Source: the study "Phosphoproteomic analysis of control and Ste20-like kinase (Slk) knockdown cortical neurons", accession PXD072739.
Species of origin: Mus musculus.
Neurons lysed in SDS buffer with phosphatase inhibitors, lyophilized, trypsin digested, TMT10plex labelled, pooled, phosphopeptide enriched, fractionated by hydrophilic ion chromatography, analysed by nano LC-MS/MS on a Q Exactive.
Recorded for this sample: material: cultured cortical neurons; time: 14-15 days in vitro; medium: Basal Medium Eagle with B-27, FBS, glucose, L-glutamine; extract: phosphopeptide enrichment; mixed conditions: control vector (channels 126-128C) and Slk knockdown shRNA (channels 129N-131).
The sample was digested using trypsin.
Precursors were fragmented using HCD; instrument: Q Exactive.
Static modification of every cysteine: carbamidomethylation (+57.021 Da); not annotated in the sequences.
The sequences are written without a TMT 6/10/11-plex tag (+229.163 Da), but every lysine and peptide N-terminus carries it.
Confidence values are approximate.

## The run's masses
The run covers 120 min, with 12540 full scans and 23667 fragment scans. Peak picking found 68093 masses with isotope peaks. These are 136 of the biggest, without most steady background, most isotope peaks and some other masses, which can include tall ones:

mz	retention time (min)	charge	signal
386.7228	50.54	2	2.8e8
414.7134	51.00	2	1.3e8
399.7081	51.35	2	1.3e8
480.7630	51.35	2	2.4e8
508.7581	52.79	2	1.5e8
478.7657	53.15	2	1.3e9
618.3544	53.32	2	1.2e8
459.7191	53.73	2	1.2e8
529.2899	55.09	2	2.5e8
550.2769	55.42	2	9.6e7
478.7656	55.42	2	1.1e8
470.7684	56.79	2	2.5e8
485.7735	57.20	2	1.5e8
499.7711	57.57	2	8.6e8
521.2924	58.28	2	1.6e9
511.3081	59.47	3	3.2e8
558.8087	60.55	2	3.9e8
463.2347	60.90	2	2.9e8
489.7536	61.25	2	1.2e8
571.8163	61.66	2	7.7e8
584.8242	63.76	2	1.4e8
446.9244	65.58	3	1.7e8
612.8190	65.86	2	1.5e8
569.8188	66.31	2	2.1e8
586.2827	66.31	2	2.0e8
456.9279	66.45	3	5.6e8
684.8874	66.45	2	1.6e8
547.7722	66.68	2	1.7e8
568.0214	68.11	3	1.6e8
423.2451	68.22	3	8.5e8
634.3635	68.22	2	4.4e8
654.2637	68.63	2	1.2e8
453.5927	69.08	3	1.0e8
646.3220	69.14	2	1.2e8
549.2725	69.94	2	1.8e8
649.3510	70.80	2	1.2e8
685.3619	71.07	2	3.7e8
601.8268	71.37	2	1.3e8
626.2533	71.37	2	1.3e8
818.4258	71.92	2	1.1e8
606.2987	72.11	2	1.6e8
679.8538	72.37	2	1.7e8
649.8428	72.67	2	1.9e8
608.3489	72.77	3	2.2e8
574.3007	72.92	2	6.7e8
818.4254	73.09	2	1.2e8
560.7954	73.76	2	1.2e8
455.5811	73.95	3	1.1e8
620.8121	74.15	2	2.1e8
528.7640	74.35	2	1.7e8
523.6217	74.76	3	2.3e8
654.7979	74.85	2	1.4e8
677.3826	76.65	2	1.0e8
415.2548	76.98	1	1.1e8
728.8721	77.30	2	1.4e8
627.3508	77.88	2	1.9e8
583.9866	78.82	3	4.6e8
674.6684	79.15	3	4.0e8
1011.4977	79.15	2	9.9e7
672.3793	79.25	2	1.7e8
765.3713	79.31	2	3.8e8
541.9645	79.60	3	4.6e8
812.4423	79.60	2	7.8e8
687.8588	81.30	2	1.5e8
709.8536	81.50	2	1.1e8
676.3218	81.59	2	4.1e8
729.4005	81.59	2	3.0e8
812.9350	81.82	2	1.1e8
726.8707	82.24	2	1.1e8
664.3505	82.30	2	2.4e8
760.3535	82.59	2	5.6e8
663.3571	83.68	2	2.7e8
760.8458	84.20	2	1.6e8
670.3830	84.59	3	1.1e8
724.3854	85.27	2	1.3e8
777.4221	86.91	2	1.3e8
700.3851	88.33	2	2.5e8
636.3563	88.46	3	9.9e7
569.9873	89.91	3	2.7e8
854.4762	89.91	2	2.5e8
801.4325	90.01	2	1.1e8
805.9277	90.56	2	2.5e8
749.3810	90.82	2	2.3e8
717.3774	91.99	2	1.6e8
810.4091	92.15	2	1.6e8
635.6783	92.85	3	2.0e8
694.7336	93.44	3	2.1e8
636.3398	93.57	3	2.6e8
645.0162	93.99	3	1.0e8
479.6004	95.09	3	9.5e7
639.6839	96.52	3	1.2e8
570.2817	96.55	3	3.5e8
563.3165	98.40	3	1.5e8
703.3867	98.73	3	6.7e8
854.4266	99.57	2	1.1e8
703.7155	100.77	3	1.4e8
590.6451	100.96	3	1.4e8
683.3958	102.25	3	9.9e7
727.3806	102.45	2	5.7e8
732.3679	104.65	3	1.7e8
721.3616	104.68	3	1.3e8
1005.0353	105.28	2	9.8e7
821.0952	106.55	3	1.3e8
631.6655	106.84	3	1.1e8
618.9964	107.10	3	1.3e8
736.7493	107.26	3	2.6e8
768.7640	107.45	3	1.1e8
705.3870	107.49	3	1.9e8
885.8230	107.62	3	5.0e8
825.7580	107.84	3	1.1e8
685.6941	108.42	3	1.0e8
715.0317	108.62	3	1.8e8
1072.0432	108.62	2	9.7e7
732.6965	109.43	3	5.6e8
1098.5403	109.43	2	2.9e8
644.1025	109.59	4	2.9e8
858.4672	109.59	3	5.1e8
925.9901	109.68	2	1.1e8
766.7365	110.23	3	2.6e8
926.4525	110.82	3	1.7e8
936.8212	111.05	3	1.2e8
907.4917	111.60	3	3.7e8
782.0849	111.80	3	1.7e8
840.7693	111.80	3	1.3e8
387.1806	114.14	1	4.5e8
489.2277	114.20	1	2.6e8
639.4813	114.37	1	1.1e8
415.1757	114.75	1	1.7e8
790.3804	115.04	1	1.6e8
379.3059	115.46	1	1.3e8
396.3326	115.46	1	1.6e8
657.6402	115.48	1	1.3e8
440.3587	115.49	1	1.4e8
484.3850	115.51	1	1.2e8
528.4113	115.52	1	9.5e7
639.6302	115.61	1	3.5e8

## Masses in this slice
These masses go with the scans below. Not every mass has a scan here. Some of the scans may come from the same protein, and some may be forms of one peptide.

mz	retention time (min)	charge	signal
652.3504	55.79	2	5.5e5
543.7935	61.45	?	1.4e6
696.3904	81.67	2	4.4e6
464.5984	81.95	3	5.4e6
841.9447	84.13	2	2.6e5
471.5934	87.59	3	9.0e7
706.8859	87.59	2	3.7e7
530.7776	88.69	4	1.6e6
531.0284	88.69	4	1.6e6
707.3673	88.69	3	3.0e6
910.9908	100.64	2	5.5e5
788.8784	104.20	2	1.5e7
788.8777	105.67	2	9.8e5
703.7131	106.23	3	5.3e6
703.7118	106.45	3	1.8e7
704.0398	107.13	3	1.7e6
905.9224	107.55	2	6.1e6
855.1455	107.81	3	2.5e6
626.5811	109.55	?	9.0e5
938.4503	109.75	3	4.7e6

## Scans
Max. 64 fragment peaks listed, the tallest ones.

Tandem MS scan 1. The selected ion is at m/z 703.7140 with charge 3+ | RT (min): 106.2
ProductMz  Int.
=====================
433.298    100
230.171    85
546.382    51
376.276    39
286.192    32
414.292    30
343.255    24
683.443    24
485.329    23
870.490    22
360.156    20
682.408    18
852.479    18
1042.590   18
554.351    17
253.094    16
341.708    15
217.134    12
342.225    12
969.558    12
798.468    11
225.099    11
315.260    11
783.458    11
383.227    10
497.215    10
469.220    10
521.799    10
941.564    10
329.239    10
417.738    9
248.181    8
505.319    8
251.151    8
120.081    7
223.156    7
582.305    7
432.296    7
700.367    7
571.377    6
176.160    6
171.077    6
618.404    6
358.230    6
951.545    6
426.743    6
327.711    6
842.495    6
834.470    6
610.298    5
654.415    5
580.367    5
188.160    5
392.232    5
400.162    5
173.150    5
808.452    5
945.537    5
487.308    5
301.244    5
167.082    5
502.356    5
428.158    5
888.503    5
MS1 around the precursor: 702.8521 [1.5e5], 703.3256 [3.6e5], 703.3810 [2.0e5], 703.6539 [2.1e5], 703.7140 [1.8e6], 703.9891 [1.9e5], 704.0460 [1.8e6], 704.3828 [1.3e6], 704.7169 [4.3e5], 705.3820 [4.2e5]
Peak identities: 120.081 -> imm(F); 223.156 -> internal HL-CO; 225.099 -> internal DH-CO; 230.171 -> tag ion; 251.151 -> internal HL; 253.094 -> internal DH; 315.260 -> a1; 342.225 -> y4²⁺; 343.255 -> b1; 360.156 -> internal PFD; 376.276 -> y1; 400.162 -> internal FDH; 414.292 -> b2; 433.298 -> y2; 485.329 -> b3; 497.215 -> internal PFDH; 521.799 -> y7²⁺; 546.382 -> y3; 554.351 -> b4-H3PO4; 610.298 -> internal PFDHL; 682.408 -> b5-H3PO4; 683.443 -> y4; 783.458 -> b6-H3PO4; 798.468 -> y5; 870.490 -> b7-H3PO4; 945.537 -> y6; 969.558 -> b8-H3PO4; 1042.590 -> y7
Proposed peptides:
1. LAAS(ph)QTSVPFDHLGK [95%]
Protein: Casein kinase I isoform epsilon (Csnk1e, Q9JMK2)

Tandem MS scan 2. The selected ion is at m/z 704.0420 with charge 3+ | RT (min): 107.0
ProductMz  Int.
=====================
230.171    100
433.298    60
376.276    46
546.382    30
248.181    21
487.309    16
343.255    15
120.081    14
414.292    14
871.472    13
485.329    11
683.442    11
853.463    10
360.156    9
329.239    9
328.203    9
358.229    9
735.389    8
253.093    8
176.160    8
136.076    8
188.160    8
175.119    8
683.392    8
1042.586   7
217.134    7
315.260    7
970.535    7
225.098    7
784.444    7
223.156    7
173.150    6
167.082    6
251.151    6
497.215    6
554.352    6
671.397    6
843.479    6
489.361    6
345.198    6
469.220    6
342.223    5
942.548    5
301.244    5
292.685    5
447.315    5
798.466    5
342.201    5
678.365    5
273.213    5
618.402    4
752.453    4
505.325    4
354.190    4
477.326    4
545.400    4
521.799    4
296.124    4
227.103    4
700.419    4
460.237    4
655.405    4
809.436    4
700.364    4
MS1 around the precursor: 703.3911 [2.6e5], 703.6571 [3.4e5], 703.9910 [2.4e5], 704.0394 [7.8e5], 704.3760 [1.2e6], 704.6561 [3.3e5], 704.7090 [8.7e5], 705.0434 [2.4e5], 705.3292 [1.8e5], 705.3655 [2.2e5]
Against scan 1, this peptide measures about 0.98 Da heavier. The peaks in common include that scan's y1, y2, y3, y4, y4²⁺, y5, y7 and y7²⁺.
Peak identities: 120.081 -> imm(F); 223.156 -> internal HL-CO; 225.098 -> internal DH-CO; 230.171 -> tag ion; 251.151 -> internal HL; 253.093 -> internal DH; 315.260 -> a1; 342.223 -> y4²⁺; 343.255 -> b1; 360.156 -> internal PFD; 376.276 -> y1; 414.292 -> b2; 433.298 -> y2; 485.329 -> b3; 497.215 -> internal PFDH; 521.799 -> y7²⁺; 546.382 -> y3; 554.352 -> b4-H2O; 683.392 -> b5-H2O; 683.442 -> y4; 784.444 -> b6-H3PO4; 798.466 -> y5; 871.472 -> b7-H3PO4; 970.535 -> b8-H3PO4; 1042.586 -> y7
Proposed peptides:
1. LAASQ(deam)T(ph)SVPFDHLGK [85%]
2. something unlisted [15%]
Protein: Casein kinase I isoform epsilon (Csnk1e, Q9JMK2)

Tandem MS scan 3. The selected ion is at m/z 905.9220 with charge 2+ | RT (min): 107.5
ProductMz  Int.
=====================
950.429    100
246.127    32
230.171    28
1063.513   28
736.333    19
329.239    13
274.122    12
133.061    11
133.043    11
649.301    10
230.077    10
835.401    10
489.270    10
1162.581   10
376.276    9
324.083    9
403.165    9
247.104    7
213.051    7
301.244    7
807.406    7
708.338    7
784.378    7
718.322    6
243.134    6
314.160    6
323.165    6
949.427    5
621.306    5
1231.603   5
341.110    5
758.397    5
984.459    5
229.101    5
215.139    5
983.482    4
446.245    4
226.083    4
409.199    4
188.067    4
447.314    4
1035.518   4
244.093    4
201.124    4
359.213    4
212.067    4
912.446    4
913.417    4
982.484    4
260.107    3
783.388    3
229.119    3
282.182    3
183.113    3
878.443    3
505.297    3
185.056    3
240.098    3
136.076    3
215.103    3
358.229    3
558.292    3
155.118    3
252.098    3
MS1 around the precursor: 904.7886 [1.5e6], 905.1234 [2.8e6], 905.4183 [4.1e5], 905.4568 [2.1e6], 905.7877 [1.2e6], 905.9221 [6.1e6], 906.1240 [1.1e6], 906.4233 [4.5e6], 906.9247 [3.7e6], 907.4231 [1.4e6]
Peak identities: 133.043 -> imm(C(cam)); 133.061 -> y1; 201.124 -> internal DL-CO; 215.103 -> internal VD; 215.139 -> internal LE-CO; 226.083 -> internal EN-H2O; 229.119 -> internal DL; 230.077 -> y2-NH3; 230.171 -> tag ion; 243.134 -> internal LE; 244.093 -> internal EN; 246.127 -> internal CL-CO; 247.104 -> y2; 260.107 -> internal VC; 274.122 -> internal CL; 301.244 -> a1; 329.239 -> b1; 403.165 -> internal CLE; 489.270 -> b2; 621.306 -> a3; 649.301 -> b3; 708.338 -> a4; 718.322 -> b4-H2O; 736.333 -> b4; 807.406 -> a5; 835.401 -> b5; 950.429 -> b6; 1035.518 -> a7; 1063.513 -> b7; 1162.581 -> b8
Proposed peptides:
1. VCCSVDLVCLENN [99%]
Protein: Protein kinase C-binding protein NELL1 (Nell1, Q2VWQ2)

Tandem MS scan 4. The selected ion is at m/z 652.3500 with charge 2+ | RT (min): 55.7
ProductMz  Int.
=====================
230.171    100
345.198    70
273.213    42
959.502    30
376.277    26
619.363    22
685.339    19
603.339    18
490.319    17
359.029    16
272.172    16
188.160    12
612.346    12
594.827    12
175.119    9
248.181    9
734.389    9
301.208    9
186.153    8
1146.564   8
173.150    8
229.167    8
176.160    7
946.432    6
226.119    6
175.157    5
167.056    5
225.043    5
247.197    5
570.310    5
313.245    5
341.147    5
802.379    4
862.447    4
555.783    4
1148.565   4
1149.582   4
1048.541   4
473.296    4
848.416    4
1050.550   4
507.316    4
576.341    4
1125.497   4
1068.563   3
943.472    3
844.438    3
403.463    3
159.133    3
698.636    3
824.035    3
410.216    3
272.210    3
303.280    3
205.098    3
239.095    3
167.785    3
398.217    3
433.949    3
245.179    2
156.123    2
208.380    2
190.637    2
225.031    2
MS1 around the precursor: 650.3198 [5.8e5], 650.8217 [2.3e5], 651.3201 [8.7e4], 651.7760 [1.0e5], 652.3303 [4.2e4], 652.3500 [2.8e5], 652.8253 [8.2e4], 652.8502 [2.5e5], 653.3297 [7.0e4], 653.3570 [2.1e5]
Peak identities: 230.171 -> tag ion; 341.147 -> internal PQD; 345.198 -> b1; 376.277 -> y1; 473.296 -> y2-NH3; 490.319 -> y2; 570.310 -> b3; 619.363 -> y3; 685.339 -> b4; 734.389 -> y4; 844.438 -> y5-H2O; 862.447 -> y5; 959.502 -> y6
Proposed peptides:
1. DPQDENK [99%]
Protein: DCN1-like protein 1 (Dcun1d1, Q9QZ73) (or a close relative)

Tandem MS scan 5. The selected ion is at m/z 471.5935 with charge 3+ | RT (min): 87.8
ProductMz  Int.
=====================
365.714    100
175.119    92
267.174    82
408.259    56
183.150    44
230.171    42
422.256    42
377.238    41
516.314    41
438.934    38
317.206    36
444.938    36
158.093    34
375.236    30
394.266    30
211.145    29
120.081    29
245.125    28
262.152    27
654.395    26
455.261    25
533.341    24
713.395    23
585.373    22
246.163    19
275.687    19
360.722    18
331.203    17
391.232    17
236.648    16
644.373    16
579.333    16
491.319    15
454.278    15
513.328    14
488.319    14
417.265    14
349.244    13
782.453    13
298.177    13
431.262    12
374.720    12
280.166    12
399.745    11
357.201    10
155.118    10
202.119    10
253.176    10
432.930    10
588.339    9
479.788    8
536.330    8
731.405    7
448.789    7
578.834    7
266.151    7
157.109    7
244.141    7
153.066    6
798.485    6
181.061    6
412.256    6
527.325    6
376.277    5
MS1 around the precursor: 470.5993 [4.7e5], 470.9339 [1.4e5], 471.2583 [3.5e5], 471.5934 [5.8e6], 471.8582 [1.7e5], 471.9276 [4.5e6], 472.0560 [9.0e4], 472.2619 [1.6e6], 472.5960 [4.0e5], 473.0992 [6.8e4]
Peak identities: 120.081 -> imm(F); 157.109 -> y1-H2O; 158.093 -> y1-NH3; 175.119 -> y1; 183.150 -> internal LP-CO; 211.145 -> internal LP; 230.171 -> tag ion; 236.648 -> y4²⁺; 244.141 -> y2-H2O; 245.125 -> y2-NH3; 262.152 -> y2; 267.174 -> b2²⁺; 280.166 -> internal PLS-H2O; 298.177 -> internal PLS; 331.203 -> b3²⁺; 349.244 -> a1; 365.714 -> b4-H3PO4²⁺; 375.236 -> y3; 377.238 -> b1; 422.256 -> b5-H3PO4²⁺; 438.934 -> parent-H3PO4³⁺; 454.278 -> y4-H2O; 455.261 -> y4-NH3; 516.314 -> b2-NH3; 527.325 -> b7-H3PO4²⁺; 533.341 -> b2; 585.373 -> y5; 644.373 -> b3-NH3; 654.395 -> y6-H3PO4; 782.453 -> y7-H3PO4
Proposed peptides:
1. FRQS(ph)LPLSR [99%]
Protein: SRC kinase signaling inhibitor 1 (Srcin1, Q9QWI6)

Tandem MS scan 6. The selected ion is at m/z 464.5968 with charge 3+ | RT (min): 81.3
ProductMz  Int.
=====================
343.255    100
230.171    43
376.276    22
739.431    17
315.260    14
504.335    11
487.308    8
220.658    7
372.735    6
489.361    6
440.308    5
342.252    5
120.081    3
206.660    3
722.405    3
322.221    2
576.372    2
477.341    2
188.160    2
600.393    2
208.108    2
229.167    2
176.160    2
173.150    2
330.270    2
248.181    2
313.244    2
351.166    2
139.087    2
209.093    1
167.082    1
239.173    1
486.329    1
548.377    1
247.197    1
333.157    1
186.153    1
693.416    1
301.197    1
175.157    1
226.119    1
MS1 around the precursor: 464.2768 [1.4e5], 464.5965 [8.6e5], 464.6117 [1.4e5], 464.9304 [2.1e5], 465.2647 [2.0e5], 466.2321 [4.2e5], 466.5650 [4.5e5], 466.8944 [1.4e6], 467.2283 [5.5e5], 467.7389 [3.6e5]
Peak identities: 226.119 -> internal PQ; 230.171 -> tag ion; 301.197 -> y3²⁺; 315.260 -> a1; 343.255 -> b1; 376.276 -> y1; 440.308 -> b2; 487.308 -> y2-NH3; 504.335 -> y2; 693.416 -> b5-H3PO4
Proposed peptides:
1. LPPSS(ph)PQK [70%]
2. LPPS(ph)SPQK [30%]
The fragments leave the site open.
Protein: SRC kinase signaling inhibitor 1 (Srcin1, Q9QWI6)

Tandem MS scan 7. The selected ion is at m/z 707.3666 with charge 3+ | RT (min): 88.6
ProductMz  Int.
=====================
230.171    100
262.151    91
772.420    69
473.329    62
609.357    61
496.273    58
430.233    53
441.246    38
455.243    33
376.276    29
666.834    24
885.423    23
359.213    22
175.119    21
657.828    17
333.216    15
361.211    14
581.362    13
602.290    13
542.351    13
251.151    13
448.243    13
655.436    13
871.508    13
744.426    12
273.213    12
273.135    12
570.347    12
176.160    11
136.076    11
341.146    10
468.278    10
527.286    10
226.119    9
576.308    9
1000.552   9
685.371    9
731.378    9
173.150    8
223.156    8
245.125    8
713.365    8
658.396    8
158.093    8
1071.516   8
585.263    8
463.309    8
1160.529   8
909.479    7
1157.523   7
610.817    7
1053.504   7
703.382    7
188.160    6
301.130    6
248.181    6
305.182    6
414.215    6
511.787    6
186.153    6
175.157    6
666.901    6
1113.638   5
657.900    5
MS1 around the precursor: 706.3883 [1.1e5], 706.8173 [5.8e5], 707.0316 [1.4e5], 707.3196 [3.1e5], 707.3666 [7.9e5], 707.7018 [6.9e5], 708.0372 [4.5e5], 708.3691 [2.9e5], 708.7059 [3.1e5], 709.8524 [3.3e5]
Peak identities: 136.076 -> imm(Y); 230.171 -> tag ion; 305.182 -> b3²⁺; 359.213 -> b1; 376.276 -> y1; 414.215 -> internal HLY; 455.243 -> b5²⁺; 468.278 -> a2; 473.329 -> y2; 496.273 -> b2; 511.787 -> b6²⁺; 542.351 -> y3-H3PO4; 576.308 -> b7²⁺; 581.362 -> a3; 609.357 -> b3; 610.817 -> b8-H2O²⁺; 655.436 -> y4-H3PO4; 744.426 -> a4; 772.420 -> b4; 871.508 -> y6-H3PO4; 909.479 -> b5; 1000.552 -> y7-H3PO4; 1113.638 -> y8-H3PO4
Proposed peptides:
1. EHLYHLESELS(ph)PK [98%]
Protein: MYG1 exonuclease (Myg1, Q9JK81)

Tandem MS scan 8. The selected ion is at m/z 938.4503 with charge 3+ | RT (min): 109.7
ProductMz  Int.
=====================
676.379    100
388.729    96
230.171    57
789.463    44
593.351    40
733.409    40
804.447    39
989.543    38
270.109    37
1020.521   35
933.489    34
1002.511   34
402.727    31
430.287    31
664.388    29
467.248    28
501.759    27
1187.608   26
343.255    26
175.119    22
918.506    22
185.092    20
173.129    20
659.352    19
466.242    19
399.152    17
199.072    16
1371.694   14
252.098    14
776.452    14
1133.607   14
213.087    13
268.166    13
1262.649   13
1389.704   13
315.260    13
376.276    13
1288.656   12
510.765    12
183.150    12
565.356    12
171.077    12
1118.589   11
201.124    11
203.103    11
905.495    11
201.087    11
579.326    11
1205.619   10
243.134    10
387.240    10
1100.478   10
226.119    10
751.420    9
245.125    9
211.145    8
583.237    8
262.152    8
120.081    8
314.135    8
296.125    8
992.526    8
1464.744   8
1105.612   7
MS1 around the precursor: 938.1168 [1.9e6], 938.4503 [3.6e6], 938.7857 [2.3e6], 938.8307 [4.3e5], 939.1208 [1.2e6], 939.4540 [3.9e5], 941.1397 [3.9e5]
Peak identities: 120.081 -> imm(F); 173.129 -> internal SL-CO; 175.119 -> y1; 183.150 -> internal LP-CO; 201.087 -> internal AE; 201.124 -> internal SL; 211.145 -> internal LP; 230.171 -> tag ion; 243.134 -> internal LE; 245.125 -> y2-NH3; 262.152 -> y2; 268.166 -> internal PLG; 315.260 -> a1; 343.255 -> b1; 430.287 -> b2; 466.242 -> y4; 565.356 -> a3; 579.326 -> y5; 593.351 -> b3; 659.352 -> y6-NH3; 664.388 -> b4; 676.379 -> y6; 733.409 -> b5-H3PO4; 789.463 -> y7; 804.447 -> b6-H3PO4; 918.506 -> y8; 933.489 -> b7-H3PO4; 989.543 -> y9; 1020.521 -> b8-H3PO4; 1118.589 -> y10; 1133.607 -> b9-H3PO4; 1187.608 -> y11-H2O; 1205.619 -> y11; 1262.649 -> b10-H3PO4; 1288.656 -> y12-CH4SO; 1389.704 -> y13-CH4SO
Proposed peptides:
1. LSYAS(ph)AESLETM(ox)SEAELPLGFSR [98%]
Protein: SRC kinase signaling inhibitor 1 (Srcin1, Q9QWI6)

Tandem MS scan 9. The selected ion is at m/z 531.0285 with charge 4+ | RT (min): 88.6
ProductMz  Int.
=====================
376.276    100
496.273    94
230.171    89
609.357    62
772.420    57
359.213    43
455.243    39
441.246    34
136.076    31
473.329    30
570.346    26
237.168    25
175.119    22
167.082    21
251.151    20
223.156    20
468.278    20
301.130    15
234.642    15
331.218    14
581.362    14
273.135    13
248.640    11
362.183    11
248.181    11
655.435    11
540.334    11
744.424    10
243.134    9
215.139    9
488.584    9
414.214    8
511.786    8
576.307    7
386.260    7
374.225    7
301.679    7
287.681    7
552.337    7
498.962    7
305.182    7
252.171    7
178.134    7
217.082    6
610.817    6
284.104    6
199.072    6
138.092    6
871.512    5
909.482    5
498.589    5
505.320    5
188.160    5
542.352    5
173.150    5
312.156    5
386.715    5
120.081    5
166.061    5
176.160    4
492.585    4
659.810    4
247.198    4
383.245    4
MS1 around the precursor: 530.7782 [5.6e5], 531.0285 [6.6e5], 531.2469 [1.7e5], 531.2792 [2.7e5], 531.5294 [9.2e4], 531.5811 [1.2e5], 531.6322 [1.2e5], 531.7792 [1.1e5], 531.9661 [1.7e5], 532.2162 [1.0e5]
Peak identities: 136.076 -> imm(Y); 199.072 -> internal ES-H2O; 215.139 -> internal LE-CO; 217.082 -> internal ES; 223.156 -> internal HL-CO; 230.171 -> tag ion; 237.168 -> y2²⁺; 243.134 -> internal LE; 248.640 -> b2²⁺; 251.151 -> internal HL; 273.135 -> internal YH-CO; 301.130 -> internal YH; 305.182 -> b3²⁺; 312.156 -> y3-NH3²⁺; 331.218 -> a1; 359.213 -> b1; 376.276 -> y1; 386.715 -> b4²⁺; 414.214 -> internal HLY; 455.243 -> b5²⁺; 468.278 -> a2; 473.329 -> y2; 496.273 -> b2; 511.786 -> b6²⁺; 542.352 -> y3-H3PO4; 576.307 -> b7²⁺; 581.362 -> a3; 609.357 -> b3; 610.817 -> b8-H2O²⁺; 655.435 -> y4-H3PO4; 744.424 -> a4; 772.420 -> b4; 871.512 -> y6-H3PO4; 909.482 -> b5
Proposed peptides:
1. EHLYHLESELS(ph)PK isolated at M+1 [80%]
2. EHLYHLES(ph)ELSPK isolated at M+1 [15%]
The fragments leave the site open.
Protein: MYG1 exonuclease (Myg1, Q9JK81)

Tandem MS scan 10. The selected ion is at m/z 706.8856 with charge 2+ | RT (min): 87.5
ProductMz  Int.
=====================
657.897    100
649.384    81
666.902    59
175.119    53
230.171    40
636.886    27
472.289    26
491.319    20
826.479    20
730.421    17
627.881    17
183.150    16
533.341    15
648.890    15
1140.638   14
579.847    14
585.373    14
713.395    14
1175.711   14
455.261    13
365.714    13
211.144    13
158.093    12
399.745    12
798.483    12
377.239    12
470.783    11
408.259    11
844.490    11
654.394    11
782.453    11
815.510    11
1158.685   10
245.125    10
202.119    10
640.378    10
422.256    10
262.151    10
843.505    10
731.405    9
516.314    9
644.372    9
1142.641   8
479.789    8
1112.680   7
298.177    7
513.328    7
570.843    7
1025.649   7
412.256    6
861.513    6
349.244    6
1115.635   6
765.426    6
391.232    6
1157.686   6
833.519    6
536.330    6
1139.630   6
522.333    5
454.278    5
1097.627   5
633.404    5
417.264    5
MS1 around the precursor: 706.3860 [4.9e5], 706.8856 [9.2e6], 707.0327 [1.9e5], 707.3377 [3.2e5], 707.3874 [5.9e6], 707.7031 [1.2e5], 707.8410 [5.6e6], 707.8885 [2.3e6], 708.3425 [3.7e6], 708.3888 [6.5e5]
The same neutral mass as scan 5, at another charge and at about the same time. Recurring here: scan 5's b1, b2, y1, y2 and y5.
Peak identities: 158.093 -> y1-NH3; 175.119 -> y1; 183.150 -> internal LP-CO; 211.144 -> internal LP; 230.171 -> tag ion; 245.125 -> y2-NH3; 262.151 -> y2; 298.177 -> internal PLS; 349.244 -> a1; 365.714 -> b4-H3PO4²⁺; 377.239 -> b1; 422.256 -> b5-H3PO4²⁺; 454.278 -> y4-H2O; 455.261 -> y4-NH3; 470.783 -> b6-H3PO4²⁺; 472.289 -> y4; 516.314 -> b2-NH3; 533.341 -> b2; 570.843 -> b8-H3PO4²⁺; 585.373 -> y5; 633.404 -> a3; 644.372 -> b3-NH3; 654.394 -> y6-H3PO4; 657.897 -> parent-H3PO4²⁺; 730.421 -> b4-H3PO4; 782.453 -> y7-H3PO4; 843.505 -> b5-H3PO4
Proposed peptides:
1. FRQS(ph)LPLSR [99%]
Protein: SRC kinase signaling inhibitor 1 (Srcin1, Q9QWI6)

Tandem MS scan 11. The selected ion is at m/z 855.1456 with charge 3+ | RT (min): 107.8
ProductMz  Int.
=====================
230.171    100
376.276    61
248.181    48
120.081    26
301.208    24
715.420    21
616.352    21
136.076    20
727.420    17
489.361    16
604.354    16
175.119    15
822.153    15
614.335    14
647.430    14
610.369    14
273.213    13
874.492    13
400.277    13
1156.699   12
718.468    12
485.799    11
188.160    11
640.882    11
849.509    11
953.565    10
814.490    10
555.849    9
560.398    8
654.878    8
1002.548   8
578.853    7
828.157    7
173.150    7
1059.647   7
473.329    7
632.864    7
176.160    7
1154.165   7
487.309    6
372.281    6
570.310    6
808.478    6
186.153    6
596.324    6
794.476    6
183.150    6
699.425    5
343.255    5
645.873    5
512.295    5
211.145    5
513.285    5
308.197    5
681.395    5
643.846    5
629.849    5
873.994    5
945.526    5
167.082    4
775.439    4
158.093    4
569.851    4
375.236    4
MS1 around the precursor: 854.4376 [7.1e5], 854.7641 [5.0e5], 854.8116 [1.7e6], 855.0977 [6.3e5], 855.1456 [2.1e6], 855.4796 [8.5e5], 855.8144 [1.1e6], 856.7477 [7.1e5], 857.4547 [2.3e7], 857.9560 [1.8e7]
Peak identities: 183.150 -> internal PI-CO; 211.145 -> internal PI; 230.171 -> tag ion; 273.213 -> a1; 301.208 -> b1; 308.197 -> internal PPI; 372.281 -> a2; 376.276 -> y1; 400.277 -> b2; 485.799 -> b7²⁺; 487.309 -> b3; 489.361 -> y2; 560.398 -> y3; 578.853 -> y9²⁺; 604.354 -> b10-H3PO4²⁺; 616.352 -> b4; 647.430 -> y4; 654.878 -> b11-H3PO4²⁺; 715.420 -> b5; 718.468 -> y5; 808.478 -> b14-H3PO4²⁺; 814.490 -> b6; 822.153 -> parent-H3PO4³⁺; 849.509 -> y6; 873.994 -> b15-H3PO4²⁺; 874.492 -> b15-H3PO4²⁺ 13C; 953.565 -> b7-NH3; 1059.647 -> y8; 1156.699 -> y9
Proposed peptides:
1. AVSEVVRPAS(ph)TPPIMASAIK isolated at M+1 [90%]
2. AVSEVVRPAST(ph)PPIMASAIK isolated at M+1 [10%]
The fragments leave the site open.
Protein: SRC kinase signaling inhibitor 1 (Srcin1, Q9QWI6)

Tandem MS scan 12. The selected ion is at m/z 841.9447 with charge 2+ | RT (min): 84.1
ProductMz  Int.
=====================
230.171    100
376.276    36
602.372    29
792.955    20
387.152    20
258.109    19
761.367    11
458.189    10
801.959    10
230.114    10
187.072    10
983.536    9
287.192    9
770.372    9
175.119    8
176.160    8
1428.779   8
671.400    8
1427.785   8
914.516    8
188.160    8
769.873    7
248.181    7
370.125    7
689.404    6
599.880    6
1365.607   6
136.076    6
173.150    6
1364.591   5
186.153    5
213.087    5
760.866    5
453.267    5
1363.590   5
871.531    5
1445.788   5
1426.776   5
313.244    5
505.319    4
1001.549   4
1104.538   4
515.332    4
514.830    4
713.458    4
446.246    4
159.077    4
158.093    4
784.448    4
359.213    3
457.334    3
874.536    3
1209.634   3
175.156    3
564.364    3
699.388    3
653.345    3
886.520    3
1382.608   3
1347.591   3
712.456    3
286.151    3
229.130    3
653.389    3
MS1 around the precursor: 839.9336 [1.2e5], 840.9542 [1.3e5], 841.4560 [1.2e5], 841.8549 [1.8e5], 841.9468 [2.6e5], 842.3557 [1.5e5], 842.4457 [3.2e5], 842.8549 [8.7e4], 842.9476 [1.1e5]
Peak identities: none made
Proposed peptides: unknown

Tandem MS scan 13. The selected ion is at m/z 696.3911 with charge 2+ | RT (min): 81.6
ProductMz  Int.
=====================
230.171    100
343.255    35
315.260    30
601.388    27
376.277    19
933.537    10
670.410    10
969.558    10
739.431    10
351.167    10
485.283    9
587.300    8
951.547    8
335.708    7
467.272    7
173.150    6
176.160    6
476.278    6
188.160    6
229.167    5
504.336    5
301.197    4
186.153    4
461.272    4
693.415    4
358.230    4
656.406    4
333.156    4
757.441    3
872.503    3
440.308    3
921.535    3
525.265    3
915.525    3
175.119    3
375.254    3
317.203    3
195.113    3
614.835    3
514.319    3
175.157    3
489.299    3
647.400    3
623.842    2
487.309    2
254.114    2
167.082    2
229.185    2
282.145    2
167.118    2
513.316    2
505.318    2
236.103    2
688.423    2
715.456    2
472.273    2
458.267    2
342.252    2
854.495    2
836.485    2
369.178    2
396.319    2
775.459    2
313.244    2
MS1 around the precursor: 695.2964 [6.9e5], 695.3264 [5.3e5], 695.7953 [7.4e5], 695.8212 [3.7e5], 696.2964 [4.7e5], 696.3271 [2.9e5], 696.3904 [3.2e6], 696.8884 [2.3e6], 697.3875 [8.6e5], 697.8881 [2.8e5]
Peak identities: 230.171 -> tag ion; 282.145 -> internal PPS; 315.260 -> a1; 335.708 -> y4-H3PO4²⁺; 343.255 -> b1; 376.277 -> y1; 440.308 -> b2; 476.278 -> y7-H3PO4²⁺; 487.309 -> y2-NH3; 504.336 -> y2; 525.265 -> y7²⁺; 601.388 -> y3; 647.400 -> parent-H3PO4²⁺; 670.410 -> y4-H3PO4; 693.415 -> b5-H3PO4; 757.441 -> y5-H3PO4; 854.495 -> y6-H3PO4; 951.547 -> y7-H3PO4
Proposed peptides:
1. LPPSS(ph)PQK [85%]
2. LPPS(ph)SPQK [10%]
The fragments leave the site open.
Protein: SRC kinase signaling inhibitor 1 (Srcin1, Q9QWI6)

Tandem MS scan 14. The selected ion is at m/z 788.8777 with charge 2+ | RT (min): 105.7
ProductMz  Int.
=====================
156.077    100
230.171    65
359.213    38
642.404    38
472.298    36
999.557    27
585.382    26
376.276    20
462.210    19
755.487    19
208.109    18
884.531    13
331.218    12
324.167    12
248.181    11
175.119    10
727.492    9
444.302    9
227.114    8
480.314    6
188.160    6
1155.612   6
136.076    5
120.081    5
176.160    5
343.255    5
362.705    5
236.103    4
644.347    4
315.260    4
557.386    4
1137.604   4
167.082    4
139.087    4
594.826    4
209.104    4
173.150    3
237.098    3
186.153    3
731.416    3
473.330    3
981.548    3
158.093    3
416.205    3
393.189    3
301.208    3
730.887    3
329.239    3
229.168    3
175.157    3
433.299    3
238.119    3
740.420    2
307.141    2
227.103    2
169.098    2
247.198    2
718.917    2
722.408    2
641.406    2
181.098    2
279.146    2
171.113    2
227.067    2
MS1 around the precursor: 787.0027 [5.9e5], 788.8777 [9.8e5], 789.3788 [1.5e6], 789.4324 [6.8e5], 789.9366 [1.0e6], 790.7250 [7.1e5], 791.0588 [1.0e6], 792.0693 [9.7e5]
Peak identities: 156.077 -> y1; 169.098 -> internal PA; 171.113 -> internal LG; 209.104 -> y2-H2O; 227.114 -> y2; 230.171 -> tag ion; 324.167 -> y3; 331.218 -> a1; 359.213 -> b1; 393.189 -> y4-H3PO4; 444.302 -> a2; 472.298 -> b2; 557.386 -> a3; 585.382 -> b3; 642.404 -> b4; 727.492 -> a5; 755.487 -> b5; 884.531 -> b6; 981.548 -> b7-H2O; 999.557 -> b7; 1155.612 -> b9-H3PO4
Proposed peptides:
1. ELLGLEDSS(ph)PAH [80%]
2. ELLGLEDS(ph)SPAH [20%]
The fragments leave the site open.
Protein: PiggyBac transposable element-derived protein 5 (Pgbd5, D3YZI9)

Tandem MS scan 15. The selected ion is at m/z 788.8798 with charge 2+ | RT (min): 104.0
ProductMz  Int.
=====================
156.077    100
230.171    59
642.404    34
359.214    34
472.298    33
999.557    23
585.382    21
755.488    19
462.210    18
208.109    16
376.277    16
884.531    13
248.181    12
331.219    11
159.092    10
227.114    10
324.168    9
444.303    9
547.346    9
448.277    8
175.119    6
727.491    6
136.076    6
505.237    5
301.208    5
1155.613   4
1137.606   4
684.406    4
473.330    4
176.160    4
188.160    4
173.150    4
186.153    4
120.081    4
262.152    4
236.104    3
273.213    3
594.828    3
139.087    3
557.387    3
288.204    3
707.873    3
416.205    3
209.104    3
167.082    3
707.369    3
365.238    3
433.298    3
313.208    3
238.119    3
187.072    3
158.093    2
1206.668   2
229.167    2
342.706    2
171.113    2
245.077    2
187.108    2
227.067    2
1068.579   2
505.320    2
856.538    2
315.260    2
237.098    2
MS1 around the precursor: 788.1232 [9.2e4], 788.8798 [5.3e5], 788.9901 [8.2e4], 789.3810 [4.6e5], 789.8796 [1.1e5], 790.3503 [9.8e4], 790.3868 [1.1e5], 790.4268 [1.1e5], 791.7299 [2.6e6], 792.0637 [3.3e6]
Peak identities: 156.077 -> y1; 171.113 -> internal LG; 209.104 -> y2-H2O; 227.067 -> internal ED-H2O; 227.114 -> y2; 230.171 -> tag ion; 245.077 -> internal ED; 324.168 -> y3; 331.219 -> a1; 359.214 -> b1; 444.303 -> a2; 472.298 -> b2; 557.387 -> a3; 585.382 -> b3; 642.404 -> b4; 727.491 -> a5; 755.488 -> b5; 856.538 -> a6; 884.531 -> b6; 999.557 -> b7; 1068.579 -> b8-H2O; 1155.613 -> b9-H3PO4
Proposed peptides:
1. ELLGLEDSS(ph)PAH [75%]
2. ELLGLEDS(ph)SPAH [25%]
The fragments leave the site open.
Protein: PiggyBac transposable element-derived protein 5 (Pgbd5, D3YZI9)

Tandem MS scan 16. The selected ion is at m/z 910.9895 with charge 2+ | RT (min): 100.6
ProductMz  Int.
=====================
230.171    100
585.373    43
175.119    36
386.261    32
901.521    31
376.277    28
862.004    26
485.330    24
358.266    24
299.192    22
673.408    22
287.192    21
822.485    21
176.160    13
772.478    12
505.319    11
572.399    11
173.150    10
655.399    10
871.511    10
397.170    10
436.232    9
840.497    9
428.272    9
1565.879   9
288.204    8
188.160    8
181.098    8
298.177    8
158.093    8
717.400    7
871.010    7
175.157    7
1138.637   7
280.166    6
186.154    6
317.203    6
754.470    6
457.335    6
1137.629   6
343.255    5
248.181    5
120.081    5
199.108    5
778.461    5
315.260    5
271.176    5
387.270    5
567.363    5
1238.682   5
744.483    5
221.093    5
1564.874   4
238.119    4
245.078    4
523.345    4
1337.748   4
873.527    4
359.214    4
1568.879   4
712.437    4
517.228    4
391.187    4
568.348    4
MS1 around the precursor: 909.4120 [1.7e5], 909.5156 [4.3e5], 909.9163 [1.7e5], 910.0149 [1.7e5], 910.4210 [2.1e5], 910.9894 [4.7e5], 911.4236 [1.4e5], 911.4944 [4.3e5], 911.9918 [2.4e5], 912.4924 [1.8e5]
Peak identities: 158.093 -> y1-NH3; 175.119 -> y1; 181.098 -> internal PT-H2O; 199.108 -> internal PT; 230.171 -> tag ion; 271.176 -> y2-NH3; 280.166 -> internal PTV-H2O; 287.192 -> b1; 288.204 -> y2; 298.177 -> internal PTV; 358.266 -> a2; 386.261 -> b2; 387.270 -> y3; 457.335 -> a3; 485.330 -> b3; 567.363 -> y5-H2O; 568.348 -> y5-NH3; 585.373 -> y5; 655.399 -> b5-H2O; 673.408 -> b5; 744.483 -> a6; 754.470 -> b6-H2O; 772.478 -> b6; 822.485 -> y8-H3PO4; 862.004 -> parent-H3PO4²⁺; 873.527 -> a7; 901.521 -> b7; 1137.629 -> y11-H3PO4; 1138.637 -> b10-H3PO4; 1238.682 -> y12-H3PO4; 1337.748 -> y13-H3PO4
Proposed peptides:
1. GVVTSVEPGT(ph)PTVLR [99%]
Protein: Nuclear receptor corepressor 2 (Ncor2, Q9WU42)

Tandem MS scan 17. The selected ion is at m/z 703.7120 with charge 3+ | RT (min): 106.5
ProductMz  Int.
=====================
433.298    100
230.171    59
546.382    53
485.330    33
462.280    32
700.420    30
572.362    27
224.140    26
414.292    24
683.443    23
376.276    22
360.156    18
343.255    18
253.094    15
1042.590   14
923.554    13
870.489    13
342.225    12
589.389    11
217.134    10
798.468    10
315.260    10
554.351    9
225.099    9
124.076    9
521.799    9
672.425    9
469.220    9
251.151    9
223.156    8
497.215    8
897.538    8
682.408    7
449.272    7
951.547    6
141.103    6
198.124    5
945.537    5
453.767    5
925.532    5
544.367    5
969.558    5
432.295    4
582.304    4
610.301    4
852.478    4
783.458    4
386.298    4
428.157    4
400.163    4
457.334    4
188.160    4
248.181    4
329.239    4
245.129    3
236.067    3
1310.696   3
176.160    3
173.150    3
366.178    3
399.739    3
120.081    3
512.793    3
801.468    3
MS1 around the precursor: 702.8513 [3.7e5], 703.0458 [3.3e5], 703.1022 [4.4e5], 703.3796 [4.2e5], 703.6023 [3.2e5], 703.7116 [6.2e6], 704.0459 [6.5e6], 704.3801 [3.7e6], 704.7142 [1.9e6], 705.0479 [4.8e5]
The same precursor as scan 1 and at about the same time. A modification may sit on another residue here, which would move the fragments between the two sites. Shared peaks include scan 1's y2, y3, y4, y4²⁺, y5, y6, y7 and y7²⁺.
Peak identities: 120.081 -> imm(F); 217.134 -> internal PF-CO; 223.156 -> internal HL-CO; 225.099 -> internal DH-CO; 230.171 -> tag ion; 245.129 -> internal PF; 251.151 -> internal HL; 253.094 -> internal DH; 315.260 -> a1; 342.225 -> y4²⁺; 343.255 -> b1; 360.156 -> internal PFD; 366.178 -> internal DHL; 376.276 -> y1; 386.298 -> a2; 399.739 -> y5²⁺; 400.163 -> internal FDH; 414.292 -> b2; 433.298 -> y2; 457.334 -> a3; 485.330 -> b3; 497.215 -> internal PFDH; 512.793 -> y7-H2O²⁺; 521.799 -> y7²⁺; 544.367 -> a4; 546.382 -> y3; 554.351 -> b4-H2O; 572.362 -> b4; 610.301 -> internal PFDHL; 672.425 -> a5; 682.408 -> b5-H2O; 683.443 -> y4; 700.420 -> b5; 783.458 -> b6-H2O; 798.468 -> y5; 801.468 -> b6; 870.489 -> b7-H3PO4; 945.537 -> y6; 969.558 -> b8-H3PO4; 1042.590 -> y7
Proposed peptides:
1. LAASQTS(ph)VPFDHLGK [95%]
Protein: Casein kinase I isoform epsilon (Csnk1e, Q9JMK2)

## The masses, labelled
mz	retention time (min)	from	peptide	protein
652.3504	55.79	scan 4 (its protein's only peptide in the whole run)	DPQDENK	Dcun1d1 (or a close relative) (rests on one peptide)
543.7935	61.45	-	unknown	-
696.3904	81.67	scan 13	LPPSS(ph)PQK (site uncertain)	Srcin1
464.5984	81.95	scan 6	LPPSS(ph)PQK (site uncertain)	Srcin1
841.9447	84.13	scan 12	unknown	-
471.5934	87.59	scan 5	FRQS(ph)LPLSR	Srcin1
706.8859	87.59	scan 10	FRQS(ph)LPLSR	Srcin1
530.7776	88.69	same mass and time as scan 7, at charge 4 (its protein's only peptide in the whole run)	EHLYHLESELS(ph)PK	Myg1 (rests on one peptide)
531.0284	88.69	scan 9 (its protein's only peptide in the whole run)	EHLYHLESELS(ph)PK isolated at M+1 (site uncertain)	Myg1 (rests on one peptide)
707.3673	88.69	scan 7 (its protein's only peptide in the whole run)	EHLYHLESELS(ph)PK	Myg1 (rests on one peptide)
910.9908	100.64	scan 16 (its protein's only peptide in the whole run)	GVVTSVEPGT(ph)PTVLR	Ncor2 (rests on one peptide)
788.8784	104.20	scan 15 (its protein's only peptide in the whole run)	ELLGLEDSS(ph)PAH (site uncertain)	Pgbd5 (rests on one peptide)
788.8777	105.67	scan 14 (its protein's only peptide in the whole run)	ELLGLEDSS(ph)PAH (site uncertain)	Pgbd5 (rests on one peptide)
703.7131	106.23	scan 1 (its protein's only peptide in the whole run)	LAAS(ph)QTSVPFDHLGK	Csnk1e (rests on one peptide)
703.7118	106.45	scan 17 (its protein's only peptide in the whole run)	LAASQTS(ph)VPFDHLGK	Csnk1e (rests on one peptide)
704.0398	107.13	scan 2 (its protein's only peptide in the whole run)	LAASQ(deam)T(ph)SVPFDHLGK	Csnk1e (rests on one peptide)
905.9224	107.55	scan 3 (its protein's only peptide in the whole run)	VCCSVDLVCLENN	Nell1 (rests on one peptide)
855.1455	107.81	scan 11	AVSEVVRPAS(ph)TPPIMASAIK isolated at M+1 (site uncertain)	Srcin1
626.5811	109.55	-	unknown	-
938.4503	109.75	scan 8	LSYAS(ph)AESLETM(ox)SEAELPLGFSR	Srcin1

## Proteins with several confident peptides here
- Scans 5, 6, 8, 10, 11 and 13: 4 peptides of SRC kinase signaling inhibitor 1 (Srcin1, Q9QWI6). These scans cover residues 204-226, 230-238, 536-543 and 1125-1144 of its 1250 residues.